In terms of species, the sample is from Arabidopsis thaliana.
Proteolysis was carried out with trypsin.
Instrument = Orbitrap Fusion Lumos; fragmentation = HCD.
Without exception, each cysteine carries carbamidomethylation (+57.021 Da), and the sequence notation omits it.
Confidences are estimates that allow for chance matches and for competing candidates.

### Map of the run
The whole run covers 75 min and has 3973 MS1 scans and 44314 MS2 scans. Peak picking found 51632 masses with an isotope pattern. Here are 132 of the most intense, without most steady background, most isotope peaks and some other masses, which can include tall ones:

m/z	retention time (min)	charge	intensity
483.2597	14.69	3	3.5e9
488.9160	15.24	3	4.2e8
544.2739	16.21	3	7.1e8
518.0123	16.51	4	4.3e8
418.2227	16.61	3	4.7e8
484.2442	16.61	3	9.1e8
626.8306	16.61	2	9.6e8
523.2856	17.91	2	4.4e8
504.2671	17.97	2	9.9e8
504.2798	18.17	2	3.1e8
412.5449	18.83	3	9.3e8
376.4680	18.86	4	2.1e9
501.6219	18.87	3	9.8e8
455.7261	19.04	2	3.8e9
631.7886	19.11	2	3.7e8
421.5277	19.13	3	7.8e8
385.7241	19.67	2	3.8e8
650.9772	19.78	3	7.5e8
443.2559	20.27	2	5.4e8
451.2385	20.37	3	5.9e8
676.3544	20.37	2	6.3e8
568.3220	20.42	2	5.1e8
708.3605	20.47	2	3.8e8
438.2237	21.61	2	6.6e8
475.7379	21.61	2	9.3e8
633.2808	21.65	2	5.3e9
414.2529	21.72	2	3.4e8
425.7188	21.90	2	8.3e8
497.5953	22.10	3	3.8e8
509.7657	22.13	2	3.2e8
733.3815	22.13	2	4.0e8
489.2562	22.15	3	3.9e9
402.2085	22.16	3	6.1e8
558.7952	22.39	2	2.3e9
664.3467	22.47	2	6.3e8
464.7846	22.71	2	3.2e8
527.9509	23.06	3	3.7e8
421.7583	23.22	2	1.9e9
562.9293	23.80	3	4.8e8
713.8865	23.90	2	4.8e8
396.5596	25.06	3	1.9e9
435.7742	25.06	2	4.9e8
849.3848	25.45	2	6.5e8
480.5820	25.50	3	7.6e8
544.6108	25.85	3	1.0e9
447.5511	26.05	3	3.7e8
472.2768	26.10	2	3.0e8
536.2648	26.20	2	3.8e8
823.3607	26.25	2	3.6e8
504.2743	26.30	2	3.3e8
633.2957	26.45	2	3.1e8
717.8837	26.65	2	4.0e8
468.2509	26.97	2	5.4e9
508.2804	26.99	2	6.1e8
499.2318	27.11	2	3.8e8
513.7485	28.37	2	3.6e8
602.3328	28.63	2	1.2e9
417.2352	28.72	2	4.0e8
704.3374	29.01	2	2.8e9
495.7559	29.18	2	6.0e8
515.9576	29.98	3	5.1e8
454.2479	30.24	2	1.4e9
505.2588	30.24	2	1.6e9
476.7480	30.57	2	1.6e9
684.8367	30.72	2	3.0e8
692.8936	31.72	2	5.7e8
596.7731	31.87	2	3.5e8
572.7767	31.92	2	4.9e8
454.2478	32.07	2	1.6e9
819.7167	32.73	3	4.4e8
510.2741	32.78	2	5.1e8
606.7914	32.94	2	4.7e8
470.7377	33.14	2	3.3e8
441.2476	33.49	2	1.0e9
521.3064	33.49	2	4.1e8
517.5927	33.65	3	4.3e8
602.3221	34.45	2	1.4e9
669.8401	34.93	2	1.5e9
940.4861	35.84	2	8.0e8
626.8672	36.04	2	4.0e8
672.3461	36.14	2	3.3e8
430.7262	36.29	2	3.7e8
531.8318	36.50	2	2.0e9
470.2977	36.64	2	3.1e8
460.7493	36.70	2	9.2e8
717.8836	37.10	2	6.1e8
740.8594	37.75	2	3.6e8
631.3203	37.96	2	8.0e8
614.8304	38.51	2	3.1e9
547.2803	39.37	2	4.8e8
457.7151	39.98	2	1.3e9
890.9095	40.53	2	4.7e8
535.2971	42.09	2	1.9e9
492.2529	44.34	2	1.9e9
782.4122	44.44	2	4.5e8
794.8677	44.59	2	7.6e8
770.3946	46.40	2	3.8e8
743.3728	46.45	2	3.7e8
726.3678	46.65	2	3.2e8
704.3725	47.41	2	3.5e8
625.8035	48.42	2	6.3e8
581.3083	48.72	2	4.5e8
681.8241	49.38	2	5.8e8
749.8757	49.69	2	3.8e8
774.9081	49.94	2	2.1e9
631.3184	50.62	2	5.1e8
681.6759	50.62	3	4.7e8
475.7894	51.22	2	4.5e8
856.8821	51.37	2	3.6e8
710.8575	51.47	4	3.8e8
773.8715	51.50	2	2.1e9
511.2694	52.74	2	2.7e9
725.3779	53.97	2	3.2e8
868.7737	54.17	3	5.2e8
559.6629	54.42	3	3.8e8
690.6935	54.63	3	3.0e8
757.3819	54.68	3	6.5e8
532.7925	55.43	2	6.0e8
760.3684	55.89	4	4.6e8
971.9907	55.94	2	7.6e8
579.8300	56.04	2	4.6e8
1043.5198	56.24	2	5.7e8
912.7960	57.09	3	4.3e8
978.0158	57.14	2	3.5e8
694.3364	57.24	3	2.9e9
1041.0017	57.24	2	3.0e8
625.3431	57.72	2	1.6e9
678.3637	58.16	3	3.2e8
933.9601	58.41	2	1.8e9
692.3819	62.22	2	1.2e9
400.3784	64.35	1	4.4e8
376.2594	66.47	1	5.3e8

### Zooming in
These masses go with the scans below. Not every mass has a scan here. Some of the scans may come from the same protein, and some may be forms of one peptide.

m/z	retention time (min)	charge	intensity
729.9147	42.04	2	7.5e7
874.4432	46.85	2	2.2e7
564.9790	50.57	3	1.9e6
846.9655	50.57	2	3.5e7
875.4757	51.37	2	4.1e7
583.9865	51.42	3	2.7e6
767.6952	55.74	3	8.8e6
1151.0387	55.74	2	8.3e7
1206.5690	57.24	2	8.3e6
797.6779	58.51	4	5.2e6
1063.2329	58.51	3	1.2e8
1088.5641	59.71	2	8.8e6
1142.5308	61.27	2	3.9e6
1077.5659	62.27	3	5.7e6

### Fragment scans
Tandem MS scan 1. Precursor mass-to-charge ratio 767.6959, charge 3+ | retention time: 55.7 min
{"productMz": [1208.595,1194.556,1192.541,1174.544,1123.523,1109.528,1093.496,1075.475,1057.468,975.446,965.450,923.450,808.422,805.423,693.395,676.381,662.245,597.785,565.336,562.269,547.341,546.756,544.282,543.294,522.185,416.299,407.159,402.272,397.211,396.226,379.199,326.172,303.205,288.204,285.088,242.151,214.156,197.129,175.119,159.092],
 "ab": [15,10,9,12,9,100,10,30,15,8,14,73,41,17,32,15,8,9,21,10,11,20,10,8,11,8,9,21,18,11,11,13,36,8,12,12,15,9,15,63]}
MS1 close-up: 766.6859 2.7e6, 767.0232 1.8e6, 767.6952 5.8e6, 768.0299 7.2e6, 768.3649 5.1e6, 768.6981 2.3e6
First choice: QLTAFGSDDGTVWDDGAYVGVK
Confidence in the match: very likely
Source protein: PYK10-binding protein 1 (PBP1, O04314)
Peaks accounted for: y3 = 303.205 | y4 = 402.272 | y5 = 565.336 | y7 = 693.395 | y8 = 808.422 | y9 = 923.450 | y10 = 1109.528 | y11 = 1208.595 | b2 = 242.151 | b12 = 1192.541 | y10-17^2 = 546.756 | b3-17 = 326.172 | b4-18 = 396.226 | b4-17 = 397.211 | b5-18 = 543.294 | b5-17 = 544.282 | b11-18 = 1075.475 | b12-18 = 1174.544 | a2 = 214.156 | int FGSD = 407.159 | immonium W = 159.092

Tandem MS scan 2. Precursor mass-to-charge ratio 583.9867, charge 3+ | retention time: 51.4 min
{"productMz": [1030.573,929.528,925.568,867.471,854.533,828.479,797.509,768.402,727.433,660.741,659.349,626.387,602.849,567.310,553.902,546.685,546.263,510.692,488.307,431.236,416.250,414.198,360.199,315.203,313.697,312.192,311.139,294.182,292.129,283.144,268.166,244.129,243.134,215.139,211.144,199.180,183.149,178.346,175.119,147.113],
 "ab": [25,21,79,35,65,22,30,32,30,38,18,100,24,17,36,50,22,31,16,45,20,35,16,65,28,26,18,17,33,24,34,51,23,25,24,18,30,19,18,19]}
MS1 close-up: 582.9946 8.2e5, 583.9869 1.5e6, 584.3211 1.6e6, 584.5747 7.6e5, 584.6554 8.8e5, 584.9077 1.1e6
First choice: GAYFAPLTTTTPLTPAK
Confidence in the match: near certain
Source protein: PYK10-binding protein 1 (PBP1, O04314)
Peaks accounted for: y1 = 147.113 | y3 = 315.203 | y4 = 416.250 | y6 = 626.387 | y6^2 = 313.697 | y7 = 727.433 | y8 = 828.479 | y9 = 929.528 | y10 = 1030.573 | b3 = 292.129 | int PLT-18 = 294.182 | int PLT = 312.192

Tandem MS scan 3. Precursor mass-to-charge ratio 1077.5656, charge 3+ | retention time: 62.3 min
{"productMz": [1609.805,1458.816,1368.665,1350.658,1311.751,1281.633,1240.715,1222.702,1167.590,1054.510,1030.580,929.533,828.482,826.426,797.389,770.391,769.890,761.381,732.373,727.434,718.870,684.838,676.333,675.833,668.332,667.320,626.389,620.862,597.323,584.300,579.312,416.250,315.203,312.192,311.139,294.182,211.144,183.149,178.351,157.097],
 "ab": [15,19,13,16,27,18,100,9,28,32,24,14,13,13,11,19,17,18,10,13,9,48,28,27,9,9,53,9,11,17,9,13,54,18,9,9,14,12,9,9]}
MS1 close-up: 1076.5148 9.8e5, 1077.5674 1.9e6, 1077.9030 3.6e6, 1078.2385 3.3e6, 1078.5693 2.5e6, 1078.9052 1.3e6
Compared with scan 2, the neutral mass is about 1480.74 Da heavier. Shared peaks include that scan's y3, y4, y6, y7, y8, y9 and y10.
First choice: [Carbamyl]-IIGFHGSAGGNLNSLGAYFAPLTTTTPLTPAK
Confidence in the match: likely
Source protein: PYK10-binding protein 1 (PBP1, O04314), if the peptide is right
Peaks accounted for: y3 = 315.203 | y4 = 416.250 | y6 = 626.389 | y7 = 727.434 | y8 = 828.482 | y9 = 929.533 | y10 = 1030.580 | y12 = 1240.715 | y12^2 = 620.862 | y13 = 1311.751 | y14 = 1458.816 | b1 = 157.097 | b8 = 826.426 | b11 = 1054.510 | b12 = 1167.590 | b12^2 = 584.300 | b13 = 1281.633 | b14 = 1368.665 | b14^2 = 684.838 | b16^2 = 769.890 | b17 = 1609.805 | y12-18 = 1222.702 | b14-18 = 1350.658 | b14-18^2 = 675.833 | b15-18^2 = 732.373 | b16-17^2 = 761.381 | int PL-28 = 183.149 | int PL = 211.144 | int PLT-18 = 294.182 | int YF = 311.139 | int PLT = 312.192 | b14-18^2 isotope = 676.333 | b16^2 isotope = 770.391

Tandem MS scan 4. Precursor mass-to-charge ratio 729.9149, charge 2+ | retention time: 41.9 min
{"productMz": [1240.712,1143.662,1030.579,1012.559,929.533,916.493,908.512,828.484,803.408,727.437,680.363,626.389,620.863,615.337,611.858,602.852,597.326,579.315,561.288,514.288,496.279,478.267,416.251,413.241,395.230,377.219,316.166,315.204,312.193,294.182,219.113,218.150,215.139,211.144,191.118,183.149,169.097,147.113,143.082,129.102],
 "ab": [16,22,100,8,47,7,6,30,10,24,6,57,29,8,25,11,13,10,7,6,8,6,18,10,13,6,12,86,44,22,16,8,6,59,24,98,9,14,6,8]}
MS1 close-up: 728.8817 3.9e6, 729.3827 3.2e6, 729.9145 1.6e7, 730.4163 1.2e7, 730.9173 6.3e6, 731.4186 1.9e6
Relative to scan 2, the neutral mass is about 291.12 Da lighter. Shared peaks include scan 2's y1, y3, y4, y6, y7, y8, y9 and y10.
First choice: FAPLTTTTPLTPAK
Confidence in the match: near certain
Source protein: PYK10-binding protein 1 (PBP1, O04314)
Peaks accounted for: y1 = 147.113 | y2 = 218.150 | y3 = 315.204 | y4 = 416.251 | y6 = 626.389 | y7 = 727.437 | y8 = 828.484 | y9 = 929.533 | y10 = 1030.579 | y11 = 1143.662 | y12 = 1240.712 | y12^2 = 620.863 | b2 = 219.113 | b3 = 316.166 | y1-18 = 129.102 | y12-18^2 = 611.858 | a2 = 191.118 | int AP = 169.097 | int PL-28 = 183.149 | int PL = 211.144 | int LT = 215.139 | int PLT-18 = 294.182 | int PLT = 312.193 | int PLTT = 413.241 | int PLTTT = 514.288 | int PLTTTT = 615.337

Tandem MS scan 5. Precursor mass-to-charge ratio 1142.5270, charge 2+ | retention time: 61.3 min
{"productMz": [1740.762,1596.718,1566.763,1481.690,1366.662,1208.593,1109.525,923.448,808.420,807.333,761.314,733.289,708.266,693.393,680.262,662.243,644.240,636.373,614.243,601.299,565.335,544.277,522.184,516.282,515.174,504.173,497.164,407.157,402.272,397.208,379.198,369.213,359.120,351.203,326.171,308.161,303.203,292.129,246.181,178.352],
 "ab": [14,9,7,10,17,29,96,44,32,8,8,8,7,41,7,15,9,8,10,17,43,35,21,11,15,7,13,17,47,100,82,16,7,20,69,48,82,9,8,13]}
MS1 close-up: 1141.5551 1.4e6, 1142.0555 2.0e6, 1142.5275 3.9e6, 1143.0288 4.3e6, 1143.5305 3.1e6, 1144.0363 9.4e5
Against scan 1, this peptide measures about 17.03 Da lighter. Recurring here: scan 1's y3, y4, y5, y7, y8, y9, y10 and y11.
First choice: [Gln->pyro-Glu]-QLTAFGSDDGTVWDDGAYVGVK
Confidence in the match: near certain
Source protein: PYK10-binding protein 1 (PBP1, O04314)
Peaks accounted for: y2 = 246.181 | y3 = 303.203 | y4 = 402.272 | y5 = 565.335 | y6 = 636.373 | y7 = 693.393 | y8 = 808.420 | y9 = 923.448 | y10 = 1109.525 | y11 = 1208.593 | y13 = 1366.662 | y14 = 1481.690 | y15 = 1596.718 | y17 = 1740.762 | b3 = 326.171 | b4 = 397.208 | b5 = 544.277 | b6 = 601.299 | b3-18 = 308.161 | b4-18 = 379.198 | a4 = 369.213 | a5 = 516.282 | int FGS = 292.129 | int DDGA = 359.120 | int FGSD = 407.157

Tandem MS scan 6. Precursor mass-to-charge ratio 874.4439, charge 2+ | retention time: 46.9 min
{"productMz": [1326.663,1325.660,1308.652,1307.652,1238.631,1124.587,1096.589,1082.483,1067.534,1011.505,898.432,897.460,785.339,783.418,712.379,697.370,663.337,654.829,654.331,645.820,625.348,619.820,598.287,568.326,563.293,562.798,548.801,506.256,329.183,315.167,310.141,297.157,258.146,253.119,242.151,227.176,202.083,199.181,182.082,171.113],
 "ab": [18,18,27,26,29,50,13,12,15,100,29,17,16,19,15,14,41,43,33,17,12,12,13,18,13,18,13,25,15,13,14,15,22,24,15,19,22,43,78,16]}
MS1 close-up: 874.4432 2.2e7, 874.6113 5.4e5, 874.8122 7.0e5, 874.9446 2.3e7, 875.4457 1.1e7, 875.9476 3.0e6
First choice: IIGFHGSAGGNLNSLGAY
Confidence in the match: near certain
Source protein: PYK10-binding protein 1 (PBP1, O04314)
Peaks accounted for: y1 = 182.082 | y2 = 253.119 | y3 = 310.141 | b2 = 227.176 | b5 = 568.326 | b6 = 625.348 | b7 = 712.379 | b8 = 783.418 | b10 = 897.460 | b11 = 1011.505 | b11^2 = 506.256 | b12 = 1124.587 | b12^2 = 562.798 | b13 = 1238.631 | b13^2 = 619.820 | b14 = 1325.660 | b14^2 = 663.337 | b14-18 = 1307.652 | b14-18^2 = 654.331 | a2 = 199.181 | a12 = 1096.589 | int IG = 171.113 | int NS = 202.083 | int LGA = 242.151 | int SLG = 258.146 | int LNS-18 = 297.157 | int LNS = 315.167 | int SLGA = 329.183 | b14-18^2 isotope = 654.829 | b14-18 isotope = 1308.652 | b14 isotope = 1326.663

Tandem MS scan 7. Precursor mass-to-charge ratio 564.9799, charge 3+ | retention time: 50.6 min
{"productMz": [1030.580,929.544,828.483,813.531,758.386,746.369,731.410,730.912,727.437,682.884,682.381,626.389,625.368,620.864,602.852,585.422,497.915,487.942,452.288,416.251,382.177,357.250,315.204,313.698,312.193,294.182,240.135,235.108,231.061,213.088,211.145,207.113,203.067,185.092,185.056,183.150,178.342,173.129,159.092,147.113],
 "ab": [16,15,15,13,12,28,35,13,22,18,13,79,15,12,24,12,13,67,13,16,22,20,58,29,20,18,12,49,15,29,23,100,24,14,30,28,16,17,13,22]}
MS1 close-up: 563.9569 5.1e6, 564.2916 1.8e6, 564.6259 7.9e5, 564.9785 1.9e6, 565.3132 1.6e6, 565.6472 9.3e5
Relative to scan 2, the neutral mass is about 57.02 Da lighter. Shared peaks include that scan's y1, y3, y4, y6, y6^2, y7, y8 and y10. Shifted by that mass: that scan's b3 to 235.108 (b2 here).
First choice: AYFAPLTTTTPLTPAK
Confidence in the match: near certain
Source protein: PYK10-binding protein 1 (PBP1, O04314)
Peaks accounted for: y1 = 147.113 | y3 = 315.204 | y4 = 416.251 | y6 = 626.389 | y6^2 = 313.698 | y7 = 727.437 | y8 = 828.483 | y10 = 1030.580 | y12^2 = 620.864 | b2 = 235.108 | b3 = 382.177 | a2 = 207.113 | int PL-28 = 183.150 | int PL = 211.145 | int PLT-18 = 294.182 | int PLT = 312.193

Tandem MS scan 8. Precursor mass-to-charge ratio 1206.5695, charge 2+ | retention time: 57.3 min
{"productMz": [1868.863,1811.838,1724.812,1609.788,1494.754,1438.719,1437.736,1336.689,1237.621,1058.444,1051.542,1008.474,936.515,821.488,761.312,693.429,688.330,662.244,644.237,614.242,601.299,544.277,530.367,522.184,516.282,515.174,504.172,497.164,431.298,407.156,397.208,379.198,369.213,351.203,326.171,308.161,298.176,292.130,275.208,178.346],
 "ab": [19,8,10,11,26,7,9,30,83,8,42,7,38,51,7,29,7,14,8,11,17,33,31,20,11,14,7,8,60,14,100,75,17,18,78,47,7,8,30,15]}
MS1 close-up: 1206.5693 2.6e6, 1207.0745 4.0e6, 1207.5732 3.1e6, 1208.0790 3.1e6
Against scan 5, the neutral mass is about 128.09 Da heavier. Recurring here: scan 5's b3, b4, b5 and b6. Shifted by that mass: that scan's y3 to 431.298 (y4 here), y4 to 530.367 (y5 here), y5 to 693.429 (y6 here), y7 to 821.488 (y8 here), y8 to 936.515 (y9 here).
First choice: [Gln->pyro-Glu]-QLTAFGSDDGTVWDDGAYVGVKK
Confidence in the match: near certain
Source protein: PYK10-binding protein 1 (PBP1, O04314)
Peaks accounted for: y2 = 275.208 | y4 = 431.298 | y5 = 530.367 | y6 = 693.429 | y8 = 821.488 | y9 = 936.515 | y10 = 1051.542 | y11 = 1237.621 | y12 = 1336.689 | y13 = 1437.736 | y14 = 1494.754 | y15 = 1609.788 | y16 = 1724.812 | y17 = 1811.838 | y18 = 1868.863 | y19^2 = 1008.474 | b3 = 326.171 | b4 = 397.208 | b5 = 544.277 | b6 = 601.299 | b7 = 688.330 | b3-18 = 308.161 | b4-18 = 379.198 | b11-18 = 1058.444 | a3 = 298.176 | a4 = 369.213 | a5 = 516.282 | int FGS = 292.130 | int FGSD = 407.156

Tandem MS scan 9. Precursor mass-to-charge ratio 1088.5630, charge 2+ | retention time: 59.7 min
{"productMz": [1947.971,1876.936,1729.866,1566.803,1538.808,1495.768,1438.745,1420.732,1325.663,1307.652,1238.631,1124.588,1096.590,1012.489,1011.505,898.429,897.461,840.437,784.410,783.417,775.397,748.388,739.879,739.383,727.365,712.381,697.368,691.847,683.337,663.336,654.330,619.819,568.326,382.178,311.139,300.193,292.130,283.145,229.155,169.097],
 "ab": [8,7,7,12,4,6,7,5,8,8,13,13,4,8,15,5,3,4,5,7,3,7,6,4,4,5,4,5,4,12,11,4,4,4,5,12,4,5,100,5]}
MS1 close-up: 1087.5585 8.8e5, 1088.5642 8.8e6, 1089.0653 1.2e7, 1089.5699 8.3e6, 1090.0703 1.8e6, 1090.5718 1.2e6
Relative to scan 6, this peptide measures about 428.24 Da heavier. Shared peaks include scan 6's b8, b10, b11, b12, b13, b13^2, b14 and b14^2.
First choice: IIGFHGSAGGNLNSLGAYFAPL
Confidence in the match: near certain
Source protein: PYK10-binding protein 1 (PBP1, O04314)
Peaks accounted for: y2 = 229.155 | y3 = 300.193 | b5 = 568.326 | b7 = 712.381 | b8 = 783.417 | b9 = 840.437 | b10 = 897.461 | b11 = 1011.505 | b12 = 1124.588 | b13 = 1238.631 | b13^2 = 619.819 | b14 = 1325.663 | b14^2 = 663.336 | b15 = 1438.745 | b16 = 1495.768 | b16^2 = 748.388 | b17 = 1566.803 | b18 = 1729.866 | b19 = 1876.936 | b20 = 1947.971 | b14-18 = 1307.652 | b14-18^2 = 654.330 | b15-18 = 1420.732 | b16-18^2 = 739.383 | b16-17^2 = 739.879 | b17-17^2 = 775.397 | a12 = 1096.590 | a17 = 1538.808 | int AP = 169.097 | int YF-28 = 283.145 | int GAY = 292.130 | int YF = 311.139 | int AYF = 382.178

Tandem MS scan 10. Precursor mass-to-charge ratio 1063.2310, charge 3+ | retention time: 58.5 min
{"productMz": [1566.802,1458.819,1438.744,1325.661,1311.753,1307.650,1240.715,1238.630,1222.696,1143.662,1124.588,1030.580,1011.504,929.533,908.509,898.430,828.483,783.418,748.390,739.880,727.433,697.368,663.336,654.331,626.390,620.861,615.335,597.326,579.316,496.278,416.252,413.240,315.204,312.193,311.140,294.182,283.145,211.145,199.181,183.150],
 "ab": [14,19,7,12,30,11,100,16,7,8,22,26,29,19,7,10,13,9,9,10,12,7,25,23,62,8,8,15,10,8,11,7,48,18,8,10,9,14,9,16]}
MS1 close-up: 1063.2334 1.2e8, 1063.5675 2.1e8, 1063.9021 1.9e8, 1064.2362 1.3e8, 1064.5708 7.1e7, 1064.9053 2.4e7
Relative to scan 9, the neutral mass is about 1011.56 Da heavier. Shared peaks include that scan's b11, b12, b13, b14, b14^2, b15, b16^2 and b17. Shifted by that mass: that scan's y2 to 1240.715 (y12 here), y3 to 1311.753 (y13 here).
First choice: IIGFHGSAGGNLNSLGAYFAPLTTTTPLTPAK
Confidence in the match: near certain
Source protein: PYK10-binding protein 1 (PBP1, O04314)
Peaks accounted for: y3 = 315.204 | y4 = 416.252 | y6 = 626.390 | y7 = 727.433 | y8 = 828.483 | y9 = 929.533 | y10 = 1030.580 | y11 = 1143.662 | y12 = 1240.715 | y12^2 = 620.861 | y13 = 1311.753 | y14 = 1458.819 | b8 = 783.418 | b11 = 1011.504 | b12 = 1124.588 | b13 = 1238.630 | b14 = 1325.661 | b14^2 = 663.336 | b15 = 1438.744 | b16^2 = 748.390 | b17 = 1566.802 | y12-18 = 1222.696 | b14-18 = 1307.650 | b14-18^2 = 654.331 | b16-17^2 = 739.880 | a2 = 199.181 | int PL-28 = 183.150 | int PL = 211.145 | int YF-28 = 283.145 | int PLT-18 = 294.182 | int YF = 311.140 | int PLT = 312.193 | int PLTT = 413.240 | int PLTTTT = 615.335

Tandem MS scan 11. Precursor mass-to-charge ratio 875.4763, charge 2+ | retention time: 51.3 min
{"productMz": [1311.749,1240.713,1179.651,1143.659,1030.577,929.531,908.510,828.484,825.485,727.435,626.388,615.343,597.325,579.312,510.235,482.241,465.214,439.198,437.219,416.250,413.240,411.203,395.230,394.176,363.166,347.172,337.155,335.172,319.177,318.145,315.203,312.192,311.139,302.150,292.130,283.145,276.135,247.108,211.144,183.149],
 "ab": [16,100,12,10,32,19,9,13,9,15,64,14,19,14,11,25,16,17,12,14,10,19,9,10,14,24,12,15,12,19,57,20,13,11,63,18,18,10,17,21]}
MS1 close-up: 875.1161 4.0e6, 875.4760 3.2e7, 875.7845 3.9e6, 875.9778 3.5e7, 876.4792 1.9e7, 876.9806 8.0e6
The same neutral mass as scan 2, in a different charge state and at about the same time. Recurring here: scan 2's b3, y3, y4, y6, y7, y8, y9 and y10.
First choice: GAYFAPLTTTTPLTPAK
Confidence in the match: near certain
Source protein: PYK10-binding protein 1 (PBP1, O04314)
Peaks accounted for: y3 = 315.203 | y4 = 416.250 | y6 = 626.388 | y7 = 727.435 | y8 = 828.484 | y9 = 929.531 | y10 = 1030.577 | y11 = 1143.659 | y12 = 1240.713 | y13 = 1311.749 | b3 = 292.130 | b4 = 439.198 | b5 = 510.235 | a4 = 411.203 | a5 = 482.241 | int PL-28 = 183.149 | int PL = 211.144 | int YF-28 = 283.145 | int YF = 311.139 | int PLT = 312.192 | int PLTT = 413.240

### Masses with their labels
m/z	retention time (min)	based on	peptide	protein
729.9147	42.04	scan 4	FAPLTTTTPLTPAK	PBP1
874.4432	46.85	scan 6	IIGFHGSAGGNLNSLGAY	PBP1
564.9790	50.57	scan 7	AYFAPLTTTTPLTPAK	PBP1
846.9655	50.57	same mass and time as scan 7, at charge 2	AYFAPLTTTTPLTPAK	PBP1
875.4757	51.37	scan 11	GAYFAPLTTTTPLTPAK	PBP1
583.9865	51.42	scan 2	GAYFAPLTTTTPLTPAK	PBP1
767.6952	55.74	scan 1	QLTAFGSDDGTVWDDGAYVGVK	PBP1
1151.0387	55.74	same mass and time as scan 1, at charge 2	QLTAFGSDDGTVWDDGAYVGVK	PBP1
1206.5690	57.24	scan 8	[Gln->pyro-Glu]-QLTAFGSDDGTVWDDGAYVGVKK	PBP1
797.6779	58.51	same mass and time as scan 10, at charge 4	IIGFHGSAGGNLNSLGAYFAPLTTTTPLTPAK	PBP1
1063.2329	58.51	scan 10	IIGFHGSAGGNLNSLGAYFAPLTTTTPLTPAK	PBP1
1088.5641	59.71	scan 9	IIGFHGSAGGNLNSLGAYFAPL	PBP1
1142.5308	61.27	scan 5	[Gln->pyro-Glu]-QLTAFGSDDGTVWDDGAYVGVK	PBP1
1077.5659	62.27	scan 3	[Carbamyl]-IIGFHGSAGGNLNSLGAYFAPLTTTTPLTPAK (uncertain)	PBP1, if the peptide is right

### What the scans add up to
- Scans 1, 2, 4, 5, 6, 7, 8, 9, 10 and 11: 8 peptides of PYK10-binding protein 1 (PBP1, O04314). These scans cover residues 122-176 of its 298 residues. Scan 3 may belong here too.